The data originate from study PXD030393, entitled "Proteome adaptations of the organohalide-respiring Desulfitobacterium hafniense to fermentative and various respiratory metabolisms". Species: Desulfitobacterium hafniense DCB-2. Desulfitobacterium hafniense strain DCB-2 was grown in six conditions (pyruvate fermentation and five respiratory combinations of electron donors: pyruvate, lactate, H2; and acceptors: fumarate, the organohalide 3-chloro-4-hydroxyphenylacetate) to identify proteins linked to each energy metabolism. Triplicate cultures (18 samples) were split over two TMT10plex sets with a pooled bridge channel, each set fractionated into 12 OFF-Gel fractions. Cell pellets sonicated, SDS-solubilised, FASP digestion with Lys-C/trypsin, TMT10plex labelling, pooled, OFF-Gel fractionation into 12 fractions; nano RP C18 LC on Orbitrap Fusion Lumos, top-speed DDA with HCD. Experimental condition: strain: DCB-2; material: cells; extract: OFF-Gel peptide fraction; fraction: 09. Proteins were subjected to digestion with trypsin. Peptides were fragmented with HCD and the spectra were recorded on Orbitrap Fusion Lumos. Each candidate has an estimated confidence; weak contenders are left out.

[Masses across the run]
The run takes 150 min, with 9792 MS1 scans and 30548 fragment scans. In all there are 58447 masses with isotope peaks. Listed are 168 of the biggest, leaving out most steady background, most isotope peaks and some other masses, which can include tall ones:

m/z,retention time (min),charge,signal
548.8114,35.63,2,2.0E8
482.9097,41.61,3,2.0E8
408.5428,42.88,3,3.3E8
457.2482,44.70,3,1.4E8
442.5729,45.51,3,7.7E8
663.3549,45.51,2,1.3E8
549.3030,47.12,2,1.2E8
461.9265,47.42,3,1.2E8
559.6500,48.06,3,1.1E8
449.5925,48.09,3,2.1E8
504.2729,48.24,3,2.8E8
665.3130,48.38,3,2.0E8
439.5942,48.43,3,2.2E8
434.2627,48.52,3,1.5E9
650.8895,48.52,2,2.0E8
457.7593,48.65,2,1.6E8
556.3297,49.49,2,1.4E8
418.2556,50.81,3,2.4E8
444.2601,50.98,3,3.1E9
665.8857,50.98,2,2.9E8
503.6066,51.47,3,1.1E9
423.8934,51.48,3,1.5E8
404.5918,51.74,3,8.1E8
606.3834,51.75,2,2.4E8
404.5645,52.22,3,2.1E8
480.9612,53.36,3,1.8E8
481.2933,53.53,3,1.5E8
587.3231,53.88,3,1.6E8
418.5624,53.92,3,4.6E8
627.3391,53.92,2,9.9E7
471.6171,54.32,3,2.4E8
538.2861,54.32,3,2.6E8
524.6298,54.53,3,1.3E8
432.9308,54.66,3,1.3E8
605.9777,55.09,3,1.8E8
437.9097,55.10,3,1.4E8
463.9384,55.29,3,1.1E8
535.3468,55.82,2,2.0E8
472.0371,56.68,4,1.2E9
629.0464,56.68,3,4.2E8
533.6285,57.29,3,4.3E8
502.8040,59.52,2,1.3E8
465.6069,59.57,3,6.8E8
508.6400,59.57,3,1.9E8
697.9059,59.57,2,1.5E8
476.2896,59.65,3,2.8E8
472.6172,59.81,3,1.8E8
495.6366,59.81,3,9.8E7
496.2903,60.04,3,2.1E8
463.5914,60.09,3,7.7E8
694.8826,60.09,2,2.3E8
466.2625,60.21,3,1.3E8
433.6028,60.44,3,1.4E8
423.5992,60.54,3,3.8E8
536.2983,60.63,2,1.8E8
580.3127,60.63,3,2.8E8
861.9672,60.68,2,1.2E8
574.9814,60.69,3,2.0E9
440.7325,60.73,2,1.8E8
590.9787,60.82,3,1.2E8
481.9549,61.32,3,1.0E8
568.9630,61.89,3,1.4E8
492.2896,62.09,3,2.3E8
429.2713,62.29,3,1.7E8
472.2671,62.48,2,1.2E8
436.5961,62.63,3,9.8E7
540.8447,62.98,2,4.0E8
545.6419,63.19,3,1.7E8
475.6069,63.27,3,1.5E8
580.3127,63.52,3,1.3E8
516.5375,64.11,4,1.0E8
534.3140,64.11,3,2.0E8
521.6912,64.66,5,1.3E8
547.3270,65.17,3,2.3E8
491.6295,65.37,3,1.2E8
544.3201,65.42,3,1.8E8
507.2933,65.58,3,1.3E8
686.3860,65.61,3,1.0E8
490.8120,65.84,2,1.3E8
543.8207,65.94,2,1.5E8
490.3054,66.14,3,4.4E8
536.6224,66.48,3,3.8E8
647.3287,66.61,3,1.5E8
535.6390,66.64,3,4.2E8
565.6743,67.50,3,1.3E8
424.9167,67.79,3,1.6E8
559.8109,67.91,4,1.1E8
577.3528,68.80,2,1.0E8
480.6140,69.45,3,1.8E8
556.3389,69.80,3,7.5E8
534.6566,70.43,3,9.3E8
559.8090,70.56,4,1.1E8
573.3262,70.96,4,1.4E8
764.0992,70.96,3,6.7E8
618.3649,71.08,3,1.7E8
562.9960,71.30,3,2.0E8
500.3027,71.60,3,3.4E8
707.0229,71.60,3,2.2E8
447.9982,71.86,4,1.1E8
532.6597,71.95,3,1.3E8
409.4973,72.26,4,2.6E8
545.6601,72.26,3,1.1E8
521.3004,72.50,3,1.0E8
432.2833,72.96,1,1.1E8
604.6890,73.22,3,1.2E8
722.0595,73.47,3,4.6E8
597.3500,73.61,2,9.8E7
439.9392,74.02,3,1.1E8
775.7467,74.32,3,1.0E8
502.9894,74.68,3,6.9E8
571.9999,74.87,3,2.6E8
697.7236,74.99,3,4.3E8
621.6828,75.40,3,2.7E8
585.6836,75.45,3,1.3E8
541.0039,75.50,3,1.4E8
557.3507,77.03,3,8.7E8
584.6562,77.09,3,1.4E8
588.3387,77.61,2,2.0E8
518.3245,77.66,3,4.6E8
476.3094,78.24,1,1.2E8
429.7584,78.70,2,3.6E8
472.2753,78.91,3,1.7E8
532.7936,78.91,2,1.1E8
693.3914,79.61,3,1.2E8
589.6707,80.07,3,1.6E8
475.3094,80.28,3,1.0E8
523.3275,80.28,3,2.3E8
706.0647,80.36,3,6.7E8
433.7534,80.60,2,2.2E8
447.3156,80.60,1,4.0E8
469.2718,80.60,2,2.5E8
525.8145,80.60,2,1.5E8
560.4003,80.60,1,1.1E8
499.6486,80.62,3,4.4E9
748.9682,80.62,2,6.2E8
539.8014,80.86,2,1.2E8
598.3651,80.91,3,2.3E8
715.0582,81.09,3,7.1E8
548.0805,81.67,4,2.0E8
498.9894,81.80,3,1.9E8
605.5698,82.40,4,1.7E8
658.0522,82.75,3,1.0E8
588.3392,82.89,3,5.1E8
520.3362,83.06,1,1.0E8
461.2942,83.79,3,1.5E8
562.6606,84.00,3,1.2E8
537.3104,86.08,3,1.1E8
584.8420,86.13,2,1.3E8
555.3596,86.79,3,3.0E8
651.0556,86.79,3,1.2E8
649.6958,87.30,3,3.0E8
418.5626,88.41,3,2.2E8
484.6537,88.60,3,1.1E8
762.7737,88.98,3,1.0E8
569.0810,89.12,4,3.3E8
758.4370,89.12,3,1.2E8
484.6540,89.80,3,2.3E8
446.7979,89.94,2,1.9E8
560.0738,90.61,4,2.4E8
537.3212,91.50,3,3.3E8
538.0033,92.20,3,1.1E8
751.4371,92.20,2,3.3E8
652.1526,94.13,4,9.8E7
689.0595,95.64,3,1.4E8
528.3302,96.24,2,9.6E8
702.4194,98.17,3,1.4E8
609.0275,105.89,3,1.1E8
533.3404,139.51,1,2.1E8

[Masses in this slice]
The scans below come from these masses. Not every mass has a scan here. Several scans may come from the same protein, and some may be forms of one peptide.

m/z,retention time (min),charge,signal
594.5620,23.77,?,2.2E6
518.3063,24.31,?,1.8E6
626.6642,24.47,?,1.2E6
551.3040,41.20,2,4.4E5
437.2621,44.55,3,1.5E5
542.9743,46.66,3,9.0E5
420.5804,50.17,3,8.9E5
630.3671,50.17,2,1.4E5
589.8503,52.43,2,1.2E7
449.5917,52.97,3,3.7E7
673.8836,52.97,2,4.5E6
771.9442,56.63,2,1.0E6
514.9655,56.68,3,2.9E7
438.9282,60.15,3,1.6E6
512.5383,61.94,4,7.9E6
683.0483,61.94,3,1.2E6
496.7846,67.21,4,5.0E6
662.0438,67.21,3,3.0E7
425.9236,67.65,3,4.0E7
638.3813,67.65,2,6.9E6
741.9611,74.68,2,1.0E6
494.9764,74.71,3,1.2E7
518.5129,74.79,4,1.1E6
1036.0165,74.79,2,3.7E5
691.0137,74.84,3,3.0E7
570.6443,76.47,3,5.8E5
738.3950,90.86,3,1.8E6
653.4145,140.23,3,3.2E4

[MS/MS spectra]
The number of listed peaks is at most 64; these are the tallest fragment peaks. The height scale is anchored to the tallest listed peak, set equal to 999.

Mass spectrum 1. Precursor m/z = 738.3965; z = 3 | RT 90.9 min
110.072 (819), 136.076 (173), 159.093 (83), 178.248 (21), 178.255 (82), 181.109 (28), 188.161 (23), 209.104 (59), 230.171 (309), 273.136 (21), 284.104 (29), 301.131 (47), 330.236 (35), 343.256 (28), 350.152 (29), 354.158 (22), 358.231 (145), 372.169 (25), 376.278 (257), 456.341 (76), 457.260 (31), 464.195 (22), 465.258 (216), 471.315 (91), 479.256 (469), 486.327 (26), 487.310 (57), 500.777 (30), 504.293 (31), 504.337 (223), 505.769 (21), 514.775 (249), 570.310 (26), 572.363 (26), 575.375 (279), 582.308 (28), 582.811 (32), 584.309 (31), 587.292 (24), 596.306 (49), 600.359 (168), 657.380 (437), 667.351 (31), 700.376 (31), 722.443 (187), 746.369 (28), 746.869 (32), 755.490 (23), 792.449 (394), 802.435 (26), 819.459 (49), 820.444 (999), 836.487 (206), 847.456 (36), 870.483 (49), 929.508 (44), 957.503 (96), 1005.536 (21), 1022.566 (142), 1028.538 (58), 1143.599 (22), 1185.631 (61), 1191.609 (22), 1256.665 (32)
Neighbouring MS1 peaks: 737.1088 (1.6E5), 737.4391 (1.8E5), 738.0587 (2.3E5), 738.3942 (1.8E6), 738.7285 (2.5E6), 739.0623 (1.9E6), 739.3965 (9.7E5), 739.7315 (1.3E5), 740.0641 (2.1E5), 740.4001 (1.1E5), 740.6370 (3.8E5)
Plausible peptides: {"(+229.16)-QLEGYHAYWNFAQK(+229.16)": 0.99}
Source protein: Exodeoxyribonuclease III Xth (Dhaf_4586, B8FWT9)
Peak assignments:
  376.278 y1
  504.337 y2
  575.375 y3
  722.443 y4
  836.487 y5
  1022.566 y6
  1185.631 y7
  1256.665 y8
  358.231 b1
  471.315 b2
  600.359 b3
  657.380 b4
  820.444 b5
  957.503 b6
  479.256 b6(2+)
  1028.538 b7
  514.775 b7(2+)
  1191.609 b8
  596.306 b8(2+)
  746.369 b10(2+)
  486.327 y2-H2O
  487.310 y2-NH3
  819.459 y5-NH3
  1005.536 y6-NH3
  802.435 b5-H2O
  505.769 b7-H2O(2+)
  330.236 a1
  572.363 a3
  792.449 a5
  929.508 a6
  181.109 internal-HA-CO
  209.104 internal-HA
  273.136 internal-YH-CO
  301.131 internal-YH
  350.152 internal-YW
  372.169 internal-YHA
  464.195 internal-YWN
  110.072 immonium H
  136.076 immonium Y
  159.093 immonium W
  230.171 tag ion
  746.869 b10(2+) 13C

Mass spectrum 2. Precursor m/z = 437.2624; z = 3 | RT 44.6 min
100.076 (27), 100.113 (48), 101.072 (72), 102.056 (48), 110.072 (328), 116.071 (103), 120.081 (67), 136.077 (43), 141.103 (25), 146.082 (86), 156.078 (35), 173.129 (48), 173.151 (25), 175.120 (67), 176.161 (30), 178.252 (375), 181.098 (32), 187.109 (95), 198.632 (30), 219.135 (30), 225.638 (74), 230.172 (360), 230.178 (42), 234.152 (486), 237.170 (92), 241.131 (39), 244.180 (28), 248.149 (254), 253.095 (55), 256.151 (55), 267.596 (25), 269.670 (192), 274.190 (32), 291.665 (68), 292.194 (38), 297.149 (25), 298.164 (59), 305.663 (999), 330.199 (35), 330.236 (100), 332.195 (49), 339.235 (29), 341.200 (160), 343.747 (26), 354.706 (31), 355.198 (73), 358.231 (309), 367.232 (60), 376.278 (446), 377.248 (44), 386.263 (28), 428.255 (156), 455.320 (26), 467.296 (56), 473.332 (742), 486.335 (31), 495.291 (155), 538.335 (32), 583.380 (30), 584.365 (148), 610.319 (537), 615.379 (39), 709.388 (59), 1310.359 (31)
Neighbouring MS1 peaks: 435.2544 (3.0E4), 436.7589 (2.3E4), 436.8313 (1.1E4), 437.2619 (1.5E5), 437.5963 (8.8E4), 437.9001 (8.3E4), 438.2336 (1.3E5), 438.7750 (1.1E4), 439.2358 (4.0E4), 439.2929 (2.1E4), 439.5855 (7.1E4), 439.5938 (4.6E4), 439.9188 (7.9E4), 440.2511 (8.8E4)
Plausible peptides: {"(+229.16)-QHDVQPK(+229.16)": 0.98}
Source protein: RNA binding S1 domain protein (Dhaf_1388, B8G2C6)
Peak assignments:
  376.278 y1
  473.332 y2
  237.170 y2(2+)
  358.231 b1
  495.291 b2
  248.149 b2(2+)
  610.319 b3
  305.663 b3(2+)
  709.388 b4
  355.198 b4(2+)
  455.320 y2-H2O
  583.380 y3-H2O
  584.365 y3-NH3
  297.149 b3-NH3(2+)
  330.236 a1
  467.296 a2
  253.095 internal-HD
  101.072 immonium Q
  110.072 immonium H
  230.172 tag ion

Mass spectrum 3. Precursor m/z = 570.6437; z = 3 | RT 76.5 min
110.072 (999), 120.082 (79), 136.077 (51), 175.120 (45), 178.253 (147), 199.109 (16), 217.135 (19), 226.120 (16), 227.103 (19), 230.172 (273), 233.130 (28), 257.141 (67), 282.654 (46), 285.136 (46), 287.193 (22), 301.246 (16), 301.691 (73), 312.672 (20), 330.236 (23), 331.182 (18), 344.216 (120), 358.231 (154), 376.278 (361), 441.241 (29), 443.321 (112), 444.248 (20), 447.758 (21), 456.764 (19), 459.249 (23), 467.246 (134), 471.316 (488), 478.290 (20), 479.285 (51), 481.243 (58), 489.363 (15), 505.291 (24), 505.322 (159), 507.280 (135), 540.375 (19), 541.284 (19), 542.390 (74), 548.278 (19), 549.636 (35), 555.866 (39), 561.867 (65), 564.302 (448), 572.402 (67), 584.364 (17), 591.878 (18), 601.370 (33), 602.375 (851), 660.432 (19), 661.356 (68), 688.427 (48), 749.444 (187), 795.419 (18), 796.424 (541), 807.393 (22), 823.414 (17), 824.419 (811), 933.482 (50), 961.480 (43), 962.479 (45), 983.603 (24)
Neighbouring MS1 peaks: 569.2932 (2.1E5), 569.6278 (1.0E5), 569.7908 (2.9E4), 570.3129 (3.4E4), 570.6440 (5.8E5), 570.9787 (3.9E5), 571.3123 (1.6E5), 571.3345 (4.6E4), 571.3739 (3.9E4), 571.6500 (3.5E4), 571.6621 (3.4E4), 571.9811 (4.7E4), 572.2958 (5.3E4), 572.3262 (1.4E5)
Plausible peptides: {"(+229.16)-NYGPYHFPEK(+229.16)": 0.99}
Source protein: dTDP-glucose 4,6-dehydratase (Dhaf_4468, B8FVR9)
Peak assignments:
  376.278 y1
  505.322 y2
  602.375 y3
  301.691 y3(2+)
  749.444 y4
  344.216 b1
  507.280 b2
  564.302 b3
  661.356 b4
  824.419 b5
  961.480 b6
  481.243 b6(2+)
  584.364 y3-H2O
  807.393 b5-NH3
  479.285 a2
  796.424 a5
  933.482 a6
  199.109 internal-PE-CO
  227.103 internal-PE
  257.141 internal-HF-CO
  285.136 internal-HF
  110.072 immonium H
  120.082 immonium F
  136.077 immonium Y
  230.172 tag ion
  962.479 b6 13C

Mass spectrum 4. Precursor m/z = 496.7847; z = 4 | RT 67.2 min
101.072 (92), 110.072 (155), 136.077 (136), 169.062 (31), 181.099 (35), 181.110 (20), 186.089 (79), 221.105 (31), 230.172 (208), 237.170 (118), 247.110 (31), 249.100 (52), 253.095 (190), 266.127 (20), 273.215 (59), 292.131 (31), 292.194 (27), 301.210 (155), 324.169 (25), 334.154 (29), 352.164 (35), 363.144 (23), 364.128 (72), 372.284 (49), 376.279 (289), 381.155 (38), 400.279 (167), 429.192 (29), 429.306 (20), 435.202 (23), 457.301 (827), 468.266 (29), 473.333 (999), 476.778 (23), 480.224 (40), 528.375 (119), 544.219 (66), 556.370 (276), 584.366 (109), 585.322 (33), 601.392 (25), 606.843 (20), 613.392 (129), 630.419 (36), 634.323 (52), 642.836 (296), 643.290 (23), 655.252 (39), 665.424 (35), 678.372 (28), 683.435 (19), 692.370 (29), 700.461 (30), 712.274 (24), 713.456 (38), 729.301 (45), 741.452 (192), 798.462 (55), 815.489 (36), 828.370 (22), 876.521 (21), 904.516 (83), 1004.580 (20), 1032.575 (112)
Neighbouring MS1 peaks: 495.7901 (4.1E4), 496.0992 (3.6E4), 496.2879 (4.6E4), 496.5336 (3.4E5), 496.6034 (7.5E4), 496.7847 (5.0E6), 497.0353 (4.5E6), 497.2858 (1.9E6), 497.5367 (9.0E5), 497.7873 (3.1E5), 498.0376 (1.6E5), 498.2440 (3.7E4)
Relative to scan 2, the neutral mass is about 674.34 Da heavier. Shared peaks include scan 2's y1, y2 and y2(2+). Moved by the same mass, divided by the ion's charge: scan 2's b1 to 1032.575 (b8 here), b2(2+) to 585.322 (b9(2+) here), b3(2+) to 642.836 (b10(2+) here), b4(2+) to 692.370 (b11(2+) here).
Plausible peptides: {"(+229.16)-AVGVGQYQHDVQPK(+229.16)": 0.99}
Source protein: RNA binding S1 domain protein (Dhaf_1388, B8G2C6)
Peak assignments:
  376.279 y1
  473.333 y2
  237.170 y2(2+)
  601.392 y3
  700.461 y4
  815.489 y5
  476.778 y6(2+)
  301.210 b1
  400.279 b2
  457.301 b3
  556.370 b4
  613.392 b5
  741.452 b6
  904.516 b7
  1032.575 b8
  585.322 b9(2+)
  642.836 b10(2+)
  692.370 b11(2+)
  584.366 y3-NH3
  683.435 y4-NH3
  798.462 y5-NH3
  468.266 y6-NH3(2+)
  634.323 b10-NH3(2+)
  273.215 a1
  372.284 a2
  429.306 a3
  528.375 a4
  713.456 a6
  876.521 a7
  1004.580 a8
  186.089 internal-GQ
  253.095 internal-HD
  266.127 internal-QH
  292.131 internal-QY
  352.164 internal-HDV
  381.155 internal-QHD
  429.192 internal-YQH
  480.224 internal-QHDV
  544.219 internal-YQHD
  101.072 immonium Q
  110.072 immonium H
  136.077 immonium Y
  230.172 tag ion

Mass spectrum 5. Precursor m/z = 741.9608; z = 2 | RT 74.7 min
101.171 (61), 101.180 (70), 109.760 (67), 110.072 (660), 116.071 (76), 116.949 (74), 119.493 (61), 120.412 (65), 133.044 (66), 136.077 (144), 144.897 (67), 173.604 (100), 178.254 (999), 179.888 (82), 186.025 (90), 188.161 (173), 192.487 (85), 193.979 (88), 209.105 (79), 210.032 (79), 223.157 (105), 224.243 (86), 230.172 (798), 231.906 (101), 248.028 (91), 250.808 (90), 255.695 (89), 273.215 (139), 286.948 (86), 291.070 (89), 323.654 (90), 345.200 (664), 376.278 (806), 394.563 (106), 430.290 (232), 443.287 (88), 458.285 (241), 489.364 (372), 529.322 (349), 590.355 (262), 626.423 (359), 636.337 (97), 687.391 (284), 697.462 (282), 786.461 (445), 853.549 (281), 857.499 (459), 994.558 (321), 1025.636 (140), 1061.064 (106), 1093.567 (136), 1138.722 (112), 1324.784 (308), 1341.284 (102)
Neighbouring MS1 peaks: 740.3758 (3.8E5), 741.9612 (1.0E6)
Plausible peptides: {"(+229.16)-N(+0.98)IATGVAHIK(+229.16)": 0.99}
Source protein: Small ribosomal subunit protein uS11 (rpsK, B8G1Z2)
Peak assignments:
  376.278 y1
  489.364 y2
  626.423 y3
  697.462 y4
  853.549 y6
  1025.636 y8
  1138.722 y9
  345.200 b1
  458.285 b2
  529.322 b3
  687.391 b5
  786.461 b6
  857.499 b7
  994.558 b8
  430.290 a2
  209.105 internal-AH
  110.072 immonium H
  230.172 tag ion

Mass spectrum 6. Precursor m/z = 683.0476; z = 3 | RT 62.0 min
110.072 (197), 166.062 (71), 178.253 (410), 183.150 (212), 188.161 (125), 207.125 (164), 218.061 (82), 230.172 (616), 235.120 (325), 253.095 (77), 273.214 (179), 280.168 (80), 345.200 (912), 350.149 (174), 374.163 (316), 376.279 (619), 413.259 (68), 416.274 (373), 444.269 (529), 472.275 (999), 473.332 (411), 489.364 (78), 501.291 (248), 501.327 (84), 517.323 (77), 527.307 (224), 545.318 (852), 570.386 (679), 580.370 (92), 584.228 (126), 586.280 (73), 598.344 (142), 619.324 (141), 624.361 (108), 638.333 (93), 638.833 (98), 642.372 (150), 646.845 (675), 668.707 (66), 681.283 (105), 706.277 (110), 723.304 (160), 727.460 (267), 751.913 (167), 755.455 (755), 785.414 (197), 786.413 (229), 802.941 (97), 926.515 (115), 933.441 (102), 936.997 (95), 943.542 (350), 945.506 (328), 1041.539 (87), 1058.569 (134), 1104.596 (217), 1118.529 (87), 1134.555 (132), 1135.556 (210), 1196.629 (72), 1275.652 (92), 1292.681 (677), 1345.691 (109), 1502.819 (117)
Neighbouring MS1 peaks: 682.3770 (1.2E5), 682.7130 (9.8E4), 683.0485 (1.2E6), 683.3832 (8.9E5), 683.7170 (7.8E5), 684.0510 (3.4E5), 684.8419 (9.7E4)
Plausible peptides: {"(+229.16)-DVTPIPHN(+0.98)GC(+57.02)RPPK(+229.16)": 0.99}
Source protein: Small ribosomal subunit protein uS11 (rpsK, B8G1Z2)
Peak assignments:
  376.279 y1
  473.332 y2
  570.386 y3
  943.542 y6
  472.275 y6(2+)
  1058.569 y7
  1292.681 y9
  646.845 y9(2+)
  1502.819 y11
  751.913 y11(2+)
  345.200 b1
  444.269 b2
  545.318 b3
  642.372 b4
  755.455 b5
  1104.596 b8
  926.515 y6-NH3
  1041.539 y7-NH3
  1275.652 y9-NH3
  638.333 y9-NH3(2+)
  527.307 b3-H2O
  624.361 b4-H2O
  416.274 a2
  517.323 a3
  727.460 a5
  207.125 internal-PH-CO
  218.061 internal-GC(+57.02)
  235.120 internal-PH
  253.095 internal-HN(+0.98)
  350.149 internal-PHN(+0.98)
  374.163 internal-GC(+57.02)R
  723.304 internal-PHN(+0.98)GC(+57.02)R
  110.072 immonium H
  230.172 tag ion
  638.833 y9-NH3(2+) 13C

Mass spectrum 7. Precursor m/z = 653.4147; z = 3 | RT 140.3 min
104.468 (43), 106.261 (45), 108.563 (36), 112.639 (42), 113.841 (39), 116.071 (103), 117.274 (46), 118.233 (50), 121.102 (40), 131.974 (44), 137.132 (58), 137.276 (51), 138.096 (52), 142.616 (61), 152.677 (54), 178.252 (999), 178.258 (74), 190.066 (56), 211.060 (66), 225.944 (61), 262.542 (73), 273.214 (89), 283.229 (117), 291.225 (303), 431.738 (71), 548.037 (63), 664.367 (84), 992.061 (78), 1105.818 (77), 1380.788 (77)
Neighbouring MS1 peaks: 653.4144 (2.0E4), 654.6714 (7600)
Plausible peptides: unassigned

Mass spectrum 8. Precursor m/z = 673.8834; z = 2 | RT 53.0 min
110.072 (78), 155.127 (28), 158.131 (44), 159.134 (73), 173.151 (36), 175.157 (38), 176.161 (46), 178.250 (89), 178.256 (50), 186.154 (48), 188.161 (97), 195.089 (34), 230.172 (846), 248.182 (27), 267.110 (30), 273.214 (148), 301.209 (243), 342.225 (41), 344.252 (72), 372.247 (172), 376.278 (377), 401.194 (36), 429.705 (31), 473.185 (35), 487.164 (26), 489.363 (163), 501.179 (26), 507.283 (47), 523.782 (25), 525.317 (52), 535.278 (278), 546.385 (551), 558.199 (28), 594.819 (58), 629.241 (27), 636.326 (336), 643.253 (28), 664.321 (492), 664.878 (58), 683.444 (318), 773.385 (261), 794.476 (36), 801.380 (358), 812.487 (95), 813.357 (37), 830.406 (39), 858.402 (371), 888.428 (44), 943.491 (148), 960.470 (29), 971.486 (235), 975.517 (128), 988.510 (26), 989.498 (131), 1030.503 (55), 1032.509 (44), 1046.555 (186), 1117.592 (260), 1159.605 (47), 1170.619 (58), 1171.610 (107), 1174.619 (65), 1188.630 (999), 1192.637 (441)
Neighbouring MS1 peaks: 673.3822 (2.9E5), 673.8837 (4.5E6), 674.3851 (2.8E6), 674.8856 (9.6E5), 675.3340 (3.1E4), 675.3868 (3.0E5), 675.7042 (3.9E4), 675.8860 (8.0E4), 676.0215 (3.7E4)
Plausible peptides: {"(+229.16)-AAM(+31.99)EHGLK(+229.16)": 0.90}
Source protein: Small ribosomal subunit protein uS11 (rpsK, B8G1Z2)
Peak assignments:
  376.278 y1
  489.363 y2
  546.385 y3
  683.444 y4
  342.225 y4(2+)
  812.487 y5
  975.517 y6
  1046.555 y7
  523.782 y7(2+)
  301.209 b1
  372.247 b2
  535.278 b3
  664.321 b4
  801.380 b5
  401.194 b5(2+)
  858.402 b6
  429.705 b6(2+)
  971.486 b7
  794.476 y5-H2O
  273.214 a1
  344.252 a2
  507.283 a3
  636.326 a4
  773.385 a5
  830.406 a6
  943.491 a7
  664.878 precursor-H2O(2+)
  195.089 internal-HG
  267.110 internal-EH
  487.164 internal-M(+31.99)EHG
  501.179 internal-AM(+31.99)EH
  110.072 immonium H
  230.172 tag ion

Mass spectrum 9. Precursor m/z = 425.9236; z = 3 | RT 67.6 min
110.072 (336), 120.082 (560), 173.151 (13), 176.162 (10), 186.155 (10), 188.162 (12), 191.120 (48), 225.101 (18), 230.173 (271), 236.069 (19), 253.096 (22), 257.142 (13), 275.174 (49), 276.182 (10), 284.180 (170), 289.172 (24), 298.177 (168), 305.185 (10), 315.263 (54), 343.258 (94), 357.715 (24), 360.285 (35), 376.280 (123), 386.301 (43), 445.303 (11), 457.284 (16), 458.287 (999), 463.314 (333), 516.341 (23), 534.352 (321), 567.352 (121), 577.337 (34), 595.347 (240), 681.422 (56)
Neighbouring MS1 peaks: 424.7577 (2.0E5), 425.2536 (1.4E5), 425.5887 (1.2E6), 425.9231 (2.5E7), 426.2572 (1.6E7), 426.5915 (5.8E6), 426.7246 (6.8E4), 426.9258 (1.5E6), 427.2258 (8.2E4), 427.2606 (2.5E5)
Plausible peptides: {"(+229.16)-IDHFASK(+229.16)": 0.99}
Source protein: Flagellar Assembly Protein A N-terminal region domain-containing protein (Dhaf_4099, B8FTL6)
Peak assignments:
  376.280 y1
  463.314 y2
  534.352 y3
  681.422 y4
  343.258 b1
  458.287 b2
  595.347 b3
  298.177 b3(2+)
  445.303 y2-H2O
  516.341 y3-H2O
  577.337 b3-H2O
  289.172 b3-H2O(2+)
  315.263 a1
  567.352 a3
  225.101 internal-DH-CO
  253.096 internal-DH
  110.072 immonium H
  120.082 immonium F
  230.173 tag ion

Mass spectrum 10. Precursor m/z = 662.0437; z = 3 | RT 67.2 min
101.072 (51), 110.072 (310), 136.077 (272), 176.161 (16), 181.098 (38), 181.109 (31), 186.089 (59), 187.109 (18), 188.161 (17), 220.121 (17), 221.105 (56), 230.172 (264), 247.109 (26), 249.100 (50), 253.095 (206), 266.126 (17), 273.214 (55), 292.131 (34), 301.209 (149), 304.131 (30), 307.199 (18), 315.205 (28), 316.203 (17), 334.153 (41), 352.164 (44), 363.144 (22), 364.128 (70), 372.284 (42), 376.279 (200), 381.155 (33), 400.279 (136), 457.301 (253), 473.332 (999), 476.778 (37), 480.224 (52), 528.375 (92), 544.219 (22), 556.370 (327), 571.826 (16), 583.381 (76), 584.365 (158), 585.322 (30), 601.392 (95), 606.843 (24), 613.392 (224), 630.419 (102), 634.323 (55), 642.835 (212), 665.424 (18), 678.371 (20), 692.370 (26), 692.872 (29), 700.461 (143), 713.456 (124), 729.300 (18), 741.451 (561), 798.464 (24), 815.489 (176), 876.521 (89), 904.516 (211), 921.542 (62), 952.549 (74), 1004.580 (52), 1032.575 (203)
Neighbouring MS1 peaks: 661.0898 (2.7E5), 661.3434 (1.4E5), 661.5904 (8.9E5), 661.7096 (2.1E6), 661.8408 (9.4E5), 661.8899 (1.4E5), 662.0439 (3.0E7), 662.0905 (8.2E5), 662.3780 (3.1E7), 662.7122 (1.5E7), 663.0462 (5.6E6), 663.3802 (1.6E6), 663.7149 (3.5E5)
Same neutral mass as scan 4, in a different charge state and at about the same time. Recurring here: scan 4's b10(2+), b11(2+), y1, y2, y3, y4, y5 and y6(2+).
Plausible peptides: {"(+229.16)-AVGVGQYQHDVQPK(+229.16)": 0.99}
Source protein: RNA binding S1 domain protein (Dhaf_1388, B8G2C6)
Peak assignments:
  376.279 y1
  473.332 y2
  601.392 y3
  700.461 y4
  815.489 y5
  952.549 y6
  476.778 y6(2+)
  301.209 b1
  400.279 b2
  457.301 b3
  556.370 b4
  613.392 b5
  741.451 b6
  904.516 b7
  1032.575 b8
  585.322 b9(2+)
  642.835 b10(2+)
  692.370 b11(2+)
  583.381 y3-H2O
  584.365 y3-NH3
  798.464 y5-NH3
  634.323 b10-NH3(2+)
  273.214 a1
  372.284 a2
  528.375 a4
  713.456 a6
  876.521 a7
  1004.580 a8
  186.089 internal-GQ
  253.095 internal-HD
  266.126 internal-QH
  292.131 internal-QY
  352.164 internal-HDV
  381.155 internal-QHD
  480.224 internal-QHDV
  544.219 internal-YQHD
  101.072 immonium Q
  110.072 immonium H
  136.077 immonium Y
  230.172 tag ion
  692.872 b11(2+) 13C

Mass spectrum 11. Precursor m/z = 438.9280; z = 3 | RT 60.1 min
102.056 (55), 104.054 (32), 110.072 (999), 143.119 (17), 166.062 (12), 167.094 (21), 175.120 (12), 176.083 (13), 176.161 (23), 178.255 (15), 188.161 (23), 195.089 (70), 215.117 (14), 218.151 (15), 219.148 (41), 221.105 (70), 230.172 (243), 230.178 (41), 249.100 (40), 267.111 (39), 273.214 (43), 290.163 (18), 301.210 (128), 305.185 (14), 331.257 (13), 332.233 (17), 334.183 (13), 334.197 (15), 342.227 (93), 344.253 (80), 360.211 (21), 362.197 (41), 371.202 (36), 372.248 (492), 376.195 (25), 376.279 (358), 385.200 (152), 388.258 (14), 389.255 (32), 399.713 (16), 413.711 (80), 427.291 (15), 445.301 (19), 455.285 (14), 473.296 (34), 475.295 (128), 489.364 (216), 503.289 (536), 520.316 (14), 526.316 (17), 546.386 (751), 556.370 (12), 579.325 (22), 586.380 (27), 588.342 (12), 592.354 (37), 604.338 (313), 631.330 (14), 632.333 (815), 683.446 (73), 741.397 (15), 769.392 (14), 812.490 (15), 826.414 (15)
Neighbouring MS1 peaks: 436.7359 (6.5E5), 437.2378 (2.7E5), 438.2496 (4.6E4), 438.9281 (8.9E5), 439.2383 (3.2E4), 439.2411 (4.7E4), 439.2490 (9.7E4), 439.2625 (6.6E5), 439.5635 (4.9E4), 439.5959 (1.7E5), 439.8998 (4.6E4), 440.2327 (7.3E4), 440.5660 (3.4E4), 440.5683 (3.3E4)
Against scan 8, the neutral mass is about 31.99 Da lighter. Shared peaks include that scan's b1, b2, y1, y2, y3, y4, y4(2+) and y5. Shifted by that mass, divided by the ion's charge: that scan's b3 to 503.289, b4 to 632.333, b5 to 769.392, b5(2+) to 385.200, b6 to 826.414.
Plausible peptides: {"(+229.16)-AAMEHGLK(+229.16)": 0.99}
Source protein: Small ribosomal subunit protein uS11 (rpsK, B8G1Z2)
Peak assignments:
  376.279 y1
  489.364 y2
  546.386 y3
  683.446 y4
  342.227 y4(2+)
  812.490 y5
  301.210 b1
  372.248 b2
  503.289 b3
  632.333 b4
  769.392 b5
  385.200 b5(2+)
  826.414 b6
  413.711 b6(2+)
  376.195 b5-H2O(2+)
  273.214 a1
  344.253 a2
  475.295 a3
  604.338 a4
  741.397 a5
  167.094 internal-HG-CO
  195.089 internal-HG
  249.100 internal-EH-H2O
  267.111 internal-EH
  102.056 immonium E
  104.054 immonium M
  110.072 immonium H
  230.172 tag ion

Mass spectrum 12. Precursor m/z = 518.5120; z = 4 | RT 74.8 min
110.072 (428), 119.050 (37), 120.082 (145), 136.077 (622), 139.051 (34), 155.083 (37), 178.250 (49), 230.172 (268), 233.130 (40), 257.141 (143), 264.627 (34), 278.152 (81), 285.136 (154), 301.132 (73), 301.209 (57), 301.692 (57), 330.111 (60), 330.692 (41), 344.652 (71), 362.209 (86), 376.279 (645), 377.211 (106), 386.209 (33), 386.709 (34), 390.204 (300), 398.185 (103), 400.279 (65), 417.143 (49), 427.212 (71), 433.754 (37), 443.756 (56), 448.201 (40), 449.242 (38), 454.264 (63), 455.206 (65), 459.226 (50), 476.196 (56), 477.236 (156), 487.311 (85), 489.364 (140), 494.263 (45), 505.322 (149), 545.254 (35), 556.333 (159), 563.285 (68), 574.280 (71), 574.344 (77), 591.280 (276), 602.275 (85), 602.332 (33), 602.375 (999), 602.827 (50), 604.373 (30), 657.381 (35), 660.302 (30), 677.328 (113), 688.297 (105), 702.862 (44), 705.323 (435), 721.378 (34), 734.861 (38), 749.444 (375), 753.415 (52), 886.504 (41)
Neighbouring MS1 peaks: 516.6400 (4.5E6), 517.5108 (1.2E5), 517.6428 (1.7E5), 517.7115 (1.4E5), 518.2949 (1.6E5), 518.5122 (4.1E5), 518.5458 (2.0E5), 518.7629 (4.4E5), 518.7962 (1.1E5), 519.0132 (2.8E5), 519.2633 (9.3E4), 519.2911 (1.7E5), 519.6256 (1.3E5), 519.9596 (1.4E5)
Relative to scan 3, the neutral mass is about 361.11 Da heavier. Shared peaks include that scan's y1, y2, y3, y3(2+) and y4. Moved by the same mass: scan 3's b1 to 705.323 (b4 here).
Plausible peptides: {"(+229.16)-C(+57.02)SNNYGPYHFPEK(+229.16)": 0.99}
Source protein: dTDP-glucose 4,6-dehydratase (Dhaf_4468, B8FVR9)
Peak assignments:
  376.279 y1
  505.322 y2
  602.375 y3
  301.692 y3(2+)
  749.444 y4
  886.504 y5
  443.756 y5(2+)
  602.332 y8(2+)
  390.204 b1
  477.236 b2
  591.280 b3
  705.323 b4
  487.311 y2-H2O
  459.226 b2-H2O
  688.297 b4-NH3
  362.209 a1
  449.242 a2
  563.285 a3
  677.328 a4
  155.083 internal-GP
  257.141 internal-HF-CO
  285.136 internal-HF
  301.132 internal-YH
  398.185 internal-PYH
  448.201 internal-YHF
  455.206 internal-GPYH
  545.254 internal-PYHF
  110.072 immonium H
  120.082 immonium F
  136.077 immonium Y
  230.172 tag ion

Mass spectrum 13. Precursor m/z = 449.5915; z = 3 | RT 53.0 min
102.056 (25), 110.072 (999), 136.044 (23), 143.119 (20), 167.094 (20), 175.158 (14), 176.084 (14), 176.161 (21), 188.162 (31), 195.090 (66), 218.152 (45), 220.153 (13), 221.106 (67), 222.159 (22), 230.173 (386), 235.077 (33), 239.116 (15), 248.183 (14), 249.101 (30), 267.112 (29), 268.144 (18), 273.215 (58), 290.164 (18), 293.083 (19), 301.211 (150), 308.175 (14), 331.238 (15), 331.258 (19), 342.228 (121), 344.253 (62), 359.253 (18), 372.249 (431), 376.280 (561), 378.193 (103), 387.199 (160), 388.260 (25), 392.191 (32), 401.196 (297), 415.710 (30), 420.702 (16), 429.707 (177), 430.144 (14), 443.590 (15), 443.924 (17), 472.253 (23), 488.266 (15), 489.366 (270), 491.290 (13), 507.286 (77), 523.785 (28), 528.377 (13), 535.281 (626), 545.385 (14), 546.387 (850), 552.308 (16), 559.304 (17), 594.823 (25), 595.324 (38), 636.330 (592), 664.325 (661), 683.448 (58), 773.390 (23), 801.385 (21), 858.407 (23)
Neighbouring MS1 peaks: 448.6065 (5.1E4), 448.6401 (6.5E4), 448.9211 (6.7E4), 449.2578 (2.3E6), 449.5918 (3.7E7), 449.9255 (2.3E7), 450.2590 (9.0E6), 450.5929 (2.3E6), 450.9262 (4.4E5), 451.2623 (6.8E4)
The same neutral mass as scan 8, at another charge and at about the same time. The peaks in common include scan 8's b6, b6(2+), y1, y2, y3, y4, y4(2+) and y7(2+).
Plausible peptides: {"(+229.16)-AAM(+31.99)EHGLK(+229.16)": 0.90}
Source protein: Small ribosomal subunit protein uS11 (rpsK, B8G1Z2)
Peak assignments:
  376.280 y1
  489.366 y2
  546.387 y3
  683.448 y4
  342.228 y4(2+)
  488.266 y6(2+)
  523.785 y7(2+)
  301.211 b1
  372.249 b2
  535.281 b3
  664.325 b4
  801.385 b5
  401.196 b5(2+)
  858.407 b6
  429.707 b6(2+)
  359.253 y1-NH3
  528.377 y3-H2O
  392.191 b5-H2O(2+)
  420.702 b6-H2O(2+)
  273.215 a1
  344.253 a2
  507.286 a3
  636.330 a4
  773.390 a5
  443.590 precursor-H2O(3+)
  167.094 internal-HG-CO
  195.090 internal-HG
  235.077 internal-AM(+31.99)
  239.116 internal-EH-CO
  249.101 internal-EH-H2O
  267.112 internal-EH
  293.083 internal-M(+31.99)E
  308.175 internal-HGL
  430.144 internal-M(+31.99)EH
  102.056 immonium E
  110.072 immonium H
  230.173 tag ion
  443.924 precursor-H2O(3+) 13C

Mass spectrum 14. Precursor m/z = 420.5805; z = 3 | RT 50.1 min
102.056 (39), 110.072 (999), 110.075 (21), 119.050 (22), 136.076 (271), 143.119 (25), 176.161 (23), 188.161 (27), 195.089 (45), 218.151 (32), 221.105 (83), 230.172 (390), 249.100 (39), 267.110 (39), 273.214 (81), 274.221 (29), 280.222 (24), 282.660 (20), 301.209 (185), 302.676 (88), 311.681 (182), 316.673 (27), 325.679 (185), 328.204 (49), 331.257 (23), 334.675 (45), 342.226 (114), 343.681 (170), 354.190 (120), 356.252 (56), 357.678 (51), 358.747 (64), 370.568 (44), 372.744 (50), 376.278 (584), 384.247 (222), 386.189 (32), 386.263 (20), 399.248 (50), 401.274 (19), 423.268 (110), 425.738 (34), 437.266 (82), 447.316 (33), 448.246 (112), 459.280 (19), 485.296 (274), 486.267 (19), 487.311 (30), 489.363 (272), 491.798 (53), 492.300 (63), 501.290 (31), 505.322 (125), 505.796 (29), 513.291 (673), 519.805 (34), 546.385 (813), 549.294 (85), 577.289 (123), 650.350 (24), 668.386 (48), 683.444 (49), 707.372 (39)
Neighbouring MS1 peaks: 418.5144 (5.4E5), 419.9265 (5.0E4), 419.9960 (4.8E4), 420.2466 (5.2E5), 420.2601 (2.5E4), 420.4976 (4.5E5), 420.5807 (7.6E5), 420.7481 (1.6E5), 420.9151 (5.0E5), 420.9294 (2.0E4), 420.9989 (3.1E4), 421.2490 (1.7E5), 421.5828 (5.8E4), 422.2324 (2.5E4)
Relative to scan 11, this peptide measures about 55.04 Da lighter. Recurring here: scan 11's b1, y1, y2, y3, y4 and y4(2+). Shifted by that mass, divided by the ion's charge: scan 11's b3 to 448.246 (b2 here), b4 to 577.289 (b3 here), b5(2+) to 357.678 (b4(2+) here), b6(2+) to 386.189 (b5(2+) here).
Plausible peptides: {"(+229.16)-AM(+15.99)EHGLK(+229.16)": 0.99}
Source protein: Small ribosomal subunit protein uS11 (rpsK, B8G1Z2)
Peak assignments:
  376.278 y1
  489.363 y2
  546.385 y3
  683.444 y4
  342.226 y4(2+)
  301.209 b1
  448.246 b2
  577.289 b3
  357.678 b4(2+)
  386.189 b5(2+)
  384.247 b2-CH4SO
  513.291 b3-CH4SO
  650.350 b4-CH4SO
  707.372 b5-CH4SO
  273.214 a1
  549.294 a3
  399.248 precursor-CH4SO(3+)
  195.089 internal-HG
  249.100 internal-EH-H2O
  267.110 internal-EH
  102.056 immonium E
  110.072 immonium H
  230.172 tag ion

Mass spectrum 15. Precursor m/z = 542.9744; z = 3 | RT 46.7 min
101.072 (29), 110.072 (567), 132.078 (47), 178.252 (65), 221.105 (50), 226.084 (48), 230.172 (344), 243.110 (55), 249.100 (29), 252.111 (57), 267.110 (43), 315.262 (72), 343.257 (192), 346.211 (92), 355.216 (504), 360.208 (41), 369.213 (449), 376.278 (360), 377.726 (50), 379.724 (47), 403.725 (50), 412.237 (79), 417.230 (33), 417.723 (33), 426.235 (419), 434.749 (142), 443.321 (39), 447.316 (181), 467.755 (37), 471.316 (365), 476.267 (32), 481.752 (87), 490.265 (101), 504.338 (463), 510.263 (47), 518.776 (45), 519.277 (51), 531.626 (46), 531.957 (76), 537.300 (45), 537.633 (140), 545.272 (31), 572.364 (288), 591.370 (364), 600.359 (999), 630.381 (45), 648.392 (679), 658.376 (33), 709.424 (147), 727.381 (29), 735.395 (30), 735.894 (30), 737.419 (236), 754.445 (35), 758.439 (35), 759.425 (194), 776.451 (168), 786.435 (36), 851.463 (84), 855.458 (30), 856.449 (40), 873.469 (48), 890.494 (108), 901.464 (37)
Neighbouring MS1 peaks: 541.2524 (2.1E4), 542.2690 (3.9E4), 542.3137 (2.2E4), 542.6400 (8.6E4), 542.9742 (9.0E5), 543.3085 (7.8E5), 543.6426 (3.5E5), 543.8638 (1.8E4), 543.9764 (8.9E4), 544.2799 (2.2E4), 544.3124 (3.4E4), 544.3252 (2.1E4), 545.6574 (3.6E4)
Plausible peptides: {"(+229.16)-IQEHNQGSGAK(+229.16)": 0.99}
Source protein: Excinuclease ABC C subunit domain protein (Dhaf_3055, B8G017)
Peak assignments:
  376.278 y1
  447.316 y2
  504.338 y3
  591.370 y4
  648.392 y5
  776.451 y6
  890.494 y7
  343.257 b1
  471.316 b2
  600.359 b3
  737.419 b4
  369.213 b4(2+)
  851.463 b5
  426.235 b5(2+)
  490.265 b6(2+)
  518.776 b7(2+)
  630.381 y5-H2O
  758.439 y6-H2O
  759.425 y6-NH3
  379.724 y6-H2O(2+)
  873.469 y7-NH3
  360.208 b4-H2O(2+)
  417.230 b5-H2O(2+)
  417.723 b5-NH3(2+)
  481.752 b6-NH3(2+)
  510.263 b7-NH3(2+)
  315.262 a1
  443.321 a2
  572.364 a3
  709.424 a4
  537.300 precursor-NH3(3+)
  243.110 internal-NQ
  249.100 internal-EH-H2O
  252.111 internal-HN
  267.110 internal-EH
  101.072 immonium Q
  110.072 immonium H
  230.172 tag ion
  519.277 b7(2+) 13C

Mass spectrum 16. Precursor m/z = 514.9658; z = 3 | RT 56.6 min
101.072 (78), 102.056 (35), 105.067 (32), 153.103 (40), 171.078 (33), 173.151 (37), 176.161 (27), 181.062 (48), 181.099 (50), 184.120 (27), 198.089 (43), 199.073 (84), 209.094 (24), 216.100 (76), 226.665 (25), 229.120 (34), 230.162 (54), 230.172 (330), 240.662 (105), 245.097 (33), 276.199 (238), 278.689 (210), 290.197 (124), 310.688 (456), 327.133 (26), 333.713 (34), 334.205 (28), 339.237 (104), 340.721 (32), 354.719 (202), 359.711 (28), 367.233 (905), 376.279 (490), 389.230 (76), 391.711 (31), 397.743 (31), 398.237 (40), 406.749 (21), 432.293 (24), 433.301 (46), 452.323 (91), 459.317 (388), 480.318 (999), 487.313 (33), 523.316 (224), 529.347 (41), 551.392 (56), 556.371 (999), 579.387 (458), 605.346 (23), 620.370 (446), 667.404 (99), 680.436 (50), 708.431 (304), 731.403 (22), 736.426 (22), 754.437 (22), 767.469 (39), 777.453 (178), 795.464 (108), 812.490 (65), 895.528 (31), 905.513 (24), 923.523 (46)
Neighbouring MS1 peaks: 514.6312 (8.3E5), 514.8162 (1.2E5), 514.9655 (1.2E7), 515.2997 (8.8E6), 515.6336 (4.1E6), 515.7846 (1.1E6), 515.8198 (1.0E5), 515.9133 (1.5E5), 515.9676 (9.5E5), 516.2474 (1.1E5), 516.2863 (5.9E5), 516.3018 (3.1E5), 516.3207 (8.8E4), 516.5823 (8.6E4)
Plausible peptides: {"(+229.16)-HLVESQPM(+15.99)K(+229.16)": 0.99}
Source protein: Cytochrome bd ubiquinol oxidase subunit I (Dhaf_1310, B8G248)
Peak assignments:
  376.279 y1
  523.316 y2
  620.370 y3
  310.688 y3(2+)
  367.233 b1
  184.120 b1(2+)
  480.318 b2
  240.662 b2(2+)
  579.387 b3
  290.197 b3(2+)
  708.431 b4
  354.719 b4(2+)
  795.464 b5
  398.237 b5(2+)
  923.523 b6
  459.317 y2-CH4SO
  556.371 y3-CH4SO
  278.689 y3-CH4SO(2+)
  731.403 y4-NH3
  777.453 b5-H2O
  389.230 b5-H2O(2+)
  905.513 b6-H2O
  339.237 a1
  452.323 a2
  551.392 a3
  680.436 a4
  767.469 a5
  895.528 a6
  198.089 internal-SQ-H2O
  216.100 internal-SQ
  229.120 internal-VE
  245.097 internal-PM(+15.99)
  101.072 immonium Q
  102.056 immonium E
  230.172 tag ion

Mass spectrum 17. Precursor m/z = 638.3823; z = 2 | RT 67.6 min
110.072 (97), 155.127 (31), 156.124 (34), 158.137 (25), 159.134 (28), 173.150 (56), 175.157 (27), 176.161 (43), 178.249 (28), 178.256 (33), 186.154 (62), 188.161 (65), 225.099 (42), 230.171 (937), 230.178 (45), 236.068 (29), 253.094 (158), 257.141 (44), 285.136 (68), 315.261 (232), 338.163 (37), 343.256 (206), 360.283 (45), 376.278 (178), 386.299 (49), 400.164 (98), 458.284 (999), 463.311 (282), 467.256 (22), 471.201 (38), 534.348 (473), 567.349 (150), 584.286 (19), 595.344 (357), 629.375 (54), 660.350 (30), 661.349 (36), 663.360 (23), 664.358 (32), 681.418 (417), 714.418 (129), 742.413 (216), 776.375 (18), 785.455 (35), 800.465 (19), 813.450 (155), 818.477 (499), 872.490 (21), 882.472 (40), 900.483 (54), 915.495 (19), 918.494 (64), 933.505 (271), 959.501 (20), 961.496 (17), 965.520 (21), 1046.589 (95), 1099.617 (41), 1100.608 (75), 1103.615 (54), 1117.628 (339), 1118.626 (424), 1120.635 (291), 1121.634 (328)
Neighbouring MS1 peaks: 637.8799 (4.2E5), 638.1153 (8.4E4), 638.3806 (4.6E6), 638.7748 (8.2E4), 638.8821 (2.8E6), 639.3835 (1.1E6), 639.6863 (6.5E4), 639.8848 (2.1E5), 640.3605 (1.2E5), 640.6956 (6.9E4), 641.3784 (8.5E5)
Same neutral mass as scan 9, at another charge and at about the same time. Shared peaks include that scan's b1, b2, b3, y1, y2, y3 and y4.
Plausible peptides: {"(+229.16)-IDHFASK(+229.16)": 0.99}
Source protein: Flagellar Assembly Protein A N-terminal region domain-containing protein (Dhaf_4099, B8FTL6)
Peak assignments:
  376.278 y1
  463.311 y2
  534.348 y3
  681.418 y4
  818.477 y5
  933.505 y6
  467.256 y6(2+)
  343.256 b1
  458.284 b2
  595.344 b3
  742.413 b4
  813.450 b5
  900.483 b6
  800.465 y5-H2O
  915.495 y6-H2O
  882.472 b6-H2O
  315.261 a1
  567.349 a3
  714.418 a4
  785.455 a5
  872.490 a6
  629.375 precursor-H2O(2+)
  225.099 internal-DH-CO
  253.094 internal-DH
  257.141 internal-HF-CO
  285.136 internal-HF
  400.164 internal-DHF
  471.201 internal-DHFA
  110.072 immonium H
  230.171 tag ion

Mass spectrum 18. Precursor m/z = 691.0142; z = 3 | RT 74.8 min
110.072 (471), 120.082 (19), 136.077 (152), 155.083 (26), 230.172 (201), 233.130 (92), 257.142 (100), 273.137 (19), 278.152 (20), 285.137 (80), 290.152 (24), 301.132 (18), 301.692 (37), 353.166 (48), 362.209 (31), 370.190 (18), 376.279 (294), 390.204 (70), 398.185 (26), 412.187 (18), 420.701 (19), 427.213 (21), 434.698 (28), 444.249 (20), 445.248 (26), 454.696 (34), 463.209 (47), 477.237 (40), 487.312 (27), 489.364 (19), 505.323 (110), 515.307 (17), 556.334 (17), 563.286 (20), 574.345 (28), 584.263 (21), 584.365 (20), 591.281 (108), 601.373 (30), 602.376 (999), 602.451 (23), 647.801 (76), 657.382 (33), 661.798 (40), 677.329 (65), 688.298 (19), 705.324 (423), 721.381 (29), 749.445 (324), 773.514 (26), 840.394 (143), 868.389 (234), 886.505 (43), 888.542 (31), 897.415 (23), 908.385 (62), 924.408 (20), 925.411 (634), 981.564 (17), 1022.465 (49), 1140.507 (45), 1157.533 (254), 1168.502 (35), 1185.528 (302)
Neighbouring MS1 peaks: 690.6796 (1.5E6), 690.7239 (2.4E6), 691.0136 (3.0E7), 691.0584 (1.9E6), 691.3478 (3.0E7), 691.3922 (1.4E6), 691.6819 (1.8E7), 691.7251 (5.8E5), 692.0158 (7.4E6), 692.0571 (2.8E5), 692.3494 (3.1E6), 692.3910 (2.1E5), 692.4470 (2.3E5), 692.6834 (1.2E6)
Same neutral mass as scan 12, at another charge and at about the same time. Recurring here: that scan's b3, b4, y1, y2, y3, y3(2+), y4 and y5.
Plausible peptides: {"(+229.16)-C(+57.02)SNNYGPYHFPEK(+229.16)": 0.99}
Source protein: dTDP-glucose 4,6-dehydratase (Dhaf_4468, B8FVR9)
Peak assignments:
  376.279 y1
  505.323 y2
  602.376 y3
  301.692 y3(2+)
  749.445 y4
  886.505 y5
  390.204 b1
  477.237 b2
  591.281 b3
  705.324 b4
  868.389 b5
  925.411 b6
  1022.465 b7
  1185.528 b8
  661.798 b9(2+)
  487.312 y2-H2O
  584.365 y3-H2O
  688.298 b4-NH3
  908.385 b6-NH3
  1168.502 b8-NH3
  362.209 a1
  563.286 a3
  677.329 a4
  840.394 a5
  897.415 a6
  1157.533 a8
  155.083 internal-GP
  257.142 internal-HF-CO
  273.137 internal-YH-CO
  285.137 internal-HF
  301.132 internal-YH
  398.185 internal-PYH
  110.072 immonium H
  120.082 immonium F
  136.077 immonium Y
  230.172 tag ion

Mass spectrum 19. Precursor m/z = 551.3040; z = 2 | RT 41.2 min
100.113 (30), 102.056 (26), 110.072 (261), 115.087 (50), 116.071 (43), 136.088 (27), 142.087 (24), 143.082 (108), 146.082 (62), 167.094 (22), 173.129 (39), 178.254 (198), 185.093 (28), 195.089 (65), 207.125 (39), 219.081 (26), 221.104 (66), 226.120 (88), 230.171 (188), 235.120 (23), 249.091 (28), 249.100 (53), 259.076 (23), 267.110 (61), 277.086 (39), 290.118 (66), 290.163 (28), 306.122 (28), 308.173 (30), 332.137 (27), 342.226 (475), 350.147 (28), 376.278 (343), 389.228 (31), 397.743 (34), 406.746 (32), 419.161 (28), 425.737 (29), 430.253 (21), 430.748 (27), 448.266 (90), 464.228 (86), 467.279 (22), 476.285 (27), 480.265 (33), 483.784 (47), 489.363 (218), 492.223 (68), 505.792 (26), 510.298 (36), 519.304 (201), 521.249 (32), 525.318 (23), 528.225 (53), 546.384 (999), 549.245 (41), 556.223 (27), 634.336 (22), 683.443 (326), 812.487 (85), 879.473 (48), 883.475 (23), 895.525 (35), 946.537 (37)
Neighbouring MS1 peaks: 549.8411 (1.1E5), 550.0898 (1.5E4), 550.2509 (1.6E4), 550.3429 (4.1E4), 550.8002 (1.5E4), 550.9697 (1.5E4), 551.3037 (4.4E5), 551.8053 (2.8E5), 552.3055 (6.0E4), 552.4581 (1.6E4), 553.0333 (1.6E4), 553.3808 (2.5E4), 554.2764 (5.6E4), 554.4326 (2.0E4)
Compared with scan 14, this peptide measures about 158.13 Da lighter. Shared peaks include that scan's y1, y2, y3, y4 and y4(2+). Shifted by that mass: scan 14's b1 to 143.082 (b2 here), b2 to 290.118 (b3 here), b3 to 419.161 (b4 here).
Plausible peptides: {"AAM(+15.99)EHGLK(+229.16)": 0.99}
Source protein: Small ribosomal subunit protein uS11 (rpsK, B8G1Z2)
Peak assignments:
  376.278 y1
  489.363 y2
  546.384 y3
  683.443 y4
  342.226 y4(2+)
  812.487 y5
  406.746 y5(2+)
  480.265 y6(2+)
  143.082 b2
  290.118 b3
  419.161 b4
  556.223 b5
  397.743 y5-H2O(2+)
  895.525 y6-CH4SO
  448.266 y6-CH4SO(2+)
  226.120 b3-CH4SO
  492.223 b5-CH4SO
  549.245 b6-CH4SO
  115.087 a2
  528.225 a5
  519.304 precursor-CH4SO(2+)
  167.094 internal-HG-CO
  195.089 internal-HG
  219.081 internal-AM(+15.99)
  249.091 internal-M(+15.99)E-CO
  249.100 internal-EH-H2O
  259.076 internal-M(+15.99)E-H2O
  267.110 internal-EH
  277.086 internal-M(+15.99)E
  308.173 internal-HGL
  102.056 immonium E
  110.072 immonium H
  230.171 tag ion

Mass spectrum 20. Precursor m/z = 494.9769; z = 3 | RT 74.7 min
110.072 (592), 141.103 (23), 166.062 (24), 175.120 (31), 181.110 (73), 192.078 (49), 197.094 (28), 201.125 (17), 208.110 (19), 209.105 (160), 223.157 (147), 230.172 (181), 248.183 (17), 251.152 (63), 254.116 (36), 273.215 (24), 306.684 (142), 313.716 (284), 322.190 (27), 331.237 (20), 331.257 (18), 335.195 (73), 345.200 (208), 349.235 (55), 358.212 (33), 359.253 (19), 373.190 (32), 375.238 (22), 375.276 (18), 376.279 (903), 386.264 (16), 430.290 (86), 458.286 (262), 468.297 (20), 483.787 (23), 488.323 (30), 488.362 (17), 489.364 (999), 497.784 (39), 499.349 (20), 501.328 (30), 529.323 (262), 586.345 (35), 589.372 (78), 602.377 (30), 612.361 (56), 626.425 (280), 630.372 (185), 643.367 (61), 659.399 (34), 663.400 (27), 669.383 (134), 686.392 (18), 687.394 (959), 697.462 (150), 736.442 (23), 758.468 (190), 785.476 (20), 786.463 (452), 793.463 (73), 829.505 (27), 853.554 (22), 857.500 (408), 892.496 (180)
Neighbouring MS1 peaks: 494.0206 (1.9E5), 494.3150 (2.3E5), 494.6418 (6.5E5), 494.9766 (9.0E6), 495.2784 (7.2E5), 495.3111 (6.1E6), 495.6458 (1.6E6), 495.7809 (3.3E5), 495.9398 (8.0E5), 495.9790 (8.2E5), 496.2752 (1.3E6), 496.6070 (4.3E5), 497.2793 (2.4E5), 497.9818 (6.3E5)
Same neutral mass as scan 5, in a different charge state and at about the same time. Recurring here: that scan's b5, b6, b7, y1, y2, y3, y4 and y6.
Plausible peptides: {"(+229.16)-N(+0.98)IATGVAHIK(+229.16)": 0.99}
Source protein: Small ribosomal subunit protein uS11 (rpsK, B8G1Z2)
Peak assignments:
  376.279 y1
  489.364 y2
  626.425 y3
  313.716 y3(2+)
  697.462 y4
  349.235 y4(2+)
  853.554 y6
  345.200 b1
  458.286 b2
  529.323 b3
  630.372 b4
  687.394 b5
  786.463 b6
  857.500 b7
  497.784 b8(2+)
  359.253 y1-NH3
  612.361 b4-H2O
  669.383 b5-H2O
  430.290 a2
  501.328 a3
  602.377 a4
  659.399 a5
  758.468 a6
  829.505 a7
  181.110 internal-AH-CO
  209.105 internal-AH
  223.157 internal-HI-CO
  251.152 internal-HI
  322.190 internal-AHI
  110.072 immonium H
  230.172 tag ion

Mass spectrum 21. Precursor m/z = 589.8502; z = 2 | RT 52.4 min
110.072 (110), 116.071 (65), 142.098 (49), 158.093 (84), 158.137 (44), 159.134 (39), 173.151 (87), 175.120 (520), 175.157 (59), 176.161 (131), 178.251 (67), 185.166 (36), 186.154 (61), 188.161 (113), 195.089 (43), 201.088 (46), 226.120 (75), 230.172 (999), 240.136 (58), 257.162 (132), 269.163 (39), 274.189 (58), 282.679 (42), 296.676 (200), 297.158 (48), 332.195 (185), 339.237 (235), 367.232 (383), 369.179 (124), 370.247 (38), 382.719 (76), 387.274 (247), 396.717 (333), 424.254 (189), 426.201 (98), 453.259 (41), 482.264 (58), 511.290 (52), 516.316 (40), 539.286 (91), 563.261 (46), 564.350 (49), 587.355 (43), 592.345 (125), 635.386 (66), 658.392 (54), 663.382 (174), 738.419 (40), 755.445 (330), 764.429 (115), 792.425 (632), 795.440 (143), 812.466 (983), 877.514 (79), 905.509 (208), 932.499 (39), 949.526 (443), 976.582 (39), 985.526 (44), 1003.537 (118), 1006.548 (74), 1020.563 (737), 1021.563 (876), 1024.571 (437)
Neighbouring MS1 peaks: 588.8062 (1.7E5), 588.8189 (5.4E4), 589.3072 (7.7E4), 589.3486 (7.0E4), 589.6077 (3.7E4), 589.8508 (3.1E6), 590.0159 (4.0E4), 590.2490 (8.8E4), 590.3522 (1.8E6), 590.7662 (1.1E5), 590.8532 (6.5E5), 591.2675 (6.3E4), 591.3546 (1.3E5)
Plausible peptides: {"(+229.16)-HGPAAEIVR": 0.99}
Source protein: RNA binding S1 domain protein (Dhaf_1388, B8G2C6)
Peak assignments:
  175.120 y1
  274.189 y2
  387.274 y3
  516.316 y4
  587.355 y5
  658.392 y6
  755.445 y7
  812.466 y8
  367.232 b1
  424.254 b2
  592.345 b4
  296.676 b4(2+)
  663.382 b5
  332.195 b5(2+)
  792.425 b6
  396.717 b6(2+)
  905.509 b7
  453.259 b7(2+)
  158.093 y1-NH3
  257.162 y2-NH3
  370.247 y3-NH3
  738.419 y7-NH3
  795.440 y8-NH3
  339.237 a1
  564.350 a4
  635.386 a5
  764.429 a6
  877.514 a7
  201.088 internal-AE
  226.120 internal-GPA
  240.136 internal-PAA
  297.158 internal-GPAA
  369.179 internal-PAAE
  482.264 internal-PAAEI
  110.072 immonium H
  230.172 tag ion

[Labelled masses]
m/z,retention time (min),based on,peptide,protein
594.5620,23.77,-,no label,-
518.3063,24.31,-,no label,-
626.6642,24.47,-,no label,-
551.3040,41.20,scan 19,AAM(+15.99)EHGLK(+229.16),rpsK
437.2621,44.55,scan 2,(+229.16)-QHDVQPK(+229.16),RNA binding S1 domain protein (B8G2C6)
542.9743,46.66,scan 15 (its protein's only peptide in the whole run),(+229.16)-IQEHNQGSGAK(+229.16),Excinuclease ABC C subunit domain protein (B8G017) (rests on one peptide)
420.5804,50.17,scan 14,(+229.16)-AM(+15.99)EHGLK(+229.16),rpsK
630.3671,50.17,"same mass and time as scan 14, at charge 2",(+229.16)-AM(+15.99)EHGLK(+229.16),rpsK
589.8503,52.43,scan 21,(+229.16)-HGPAAEIVR,RNA binding S1 domain protein (B8G2C6)
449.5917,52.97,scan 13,(+229.16)-AAM(+31.99)EHGLK(+229.16),rpsK
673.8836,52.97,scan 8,(+229.16)-AAM(+31.99)EHGLK(+229.16),rpsK
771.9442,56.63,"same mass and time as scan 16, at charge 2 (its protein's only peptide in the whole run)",(+229.16)-HLVESQPM(+15.99)K(+229.16),Cytochrome bd ubiquinol oxidase subunit I (B8G248) (rests on one peptide)
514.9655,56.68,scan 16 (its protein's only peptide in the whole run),(+229.16)-HLVESQPM(+15.99)K(+229.16),Cytochrome bd ubiquinol oxidase subunit I (B8G248) (rests on one peptide)
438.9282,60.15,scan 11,(+229.16)-AAMEHGLK(+229.16),rpsK
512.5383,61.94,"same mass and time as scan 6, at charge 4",(+229.16)-DVTPIPHN(+0.98)GC(+57.02)RPPK(+229.16),rpsK
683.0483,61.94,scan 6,(+229.16)-DVTPIPHN(+0.98)GC(+57.02)RPPK(+229.16),rpsK
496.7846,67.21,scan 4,(+229.16)-AVGVGQYQHDVQPK(+229.16),RNA binding S1 domain protein (B8G2C6)
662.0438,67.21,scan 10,(+229.16)-AVGVGQYQHDVQPK(+229.16),RNA binding S1 domain protein (B8G2C6)
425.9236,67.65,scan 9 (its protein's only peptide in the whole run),(+229.16)-IDHFASK(+229.16),Flagellar Assembly Protein A N-terminal region domain-containing protein (B8FTL6) (rests on one peptide)
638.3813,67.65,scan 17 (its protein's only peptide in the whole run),(+229.16)-IDHFASK(+229.16),Flagellar Assembly Protein A N-terminal region domain-containing protein (B8FTL6) (rests on one peptide)
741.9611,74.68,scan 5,(+229.16)-N(+0.98)IATGVAHIK(+229.16),rpsK
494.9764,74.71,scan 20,(+229.16)-N(+0.98)IATGVAHIK(+229.16),rpsK
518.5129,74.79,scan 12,(+229.16)-C(+57.02)SNNYGPYHFPEK(+229.16),"dTDP-glucose 4,6-dehydratase (B8FVR9)"
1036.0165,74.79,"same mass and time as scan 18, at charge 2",(+229.16)-C(+57.02)SNNYGPYHFPEK(+229.16),"dTDP-glucose 4,6-dehydratase (B8FVR9)"
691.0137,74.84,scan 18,(+229.16)-C(+57.02)SNNYGPYHFPEK(+229.16),"dTDP-glucose 4,6-dehydratase (B8FVR9)"
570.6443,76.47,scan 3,(+229.16)-NYGPYHFPEK(+229.16),"dTDP-glucose 4,6-dehydratase (B8FVR9)"
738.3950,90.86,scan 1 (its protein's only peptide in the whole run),(+229.16)-QLEGYHAYWNFAQK(+229.16),Exodeoxyribonuclease III Xth (B8FWT9) (rests on one peptide)
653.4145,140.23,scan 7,no label,-

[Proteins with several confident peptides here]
- Scans 2, 4, 10 and 21: 3 peptides of RNA binding S1 domain protein (Dhaf_1388, B8G2C6). These scans cover residues 253-261 and 450-463 of its 721 residues.
- Scans 3, 12 and 18: 2 peptides of dTDP-glucose 4,6-dehydratase (Dhaf_4468, B8FVR9). These scans cover residues 180-192 of its 337 residues.
- Scans 5, 6, 8, 11, 13, 14, 19 and 20: 4 peptides of Small ribosomal subunit protein uS11 (rpsK, B8G1Z2). These scans cover residues 15-24, 73-80 and 112-125 of its 129 residues.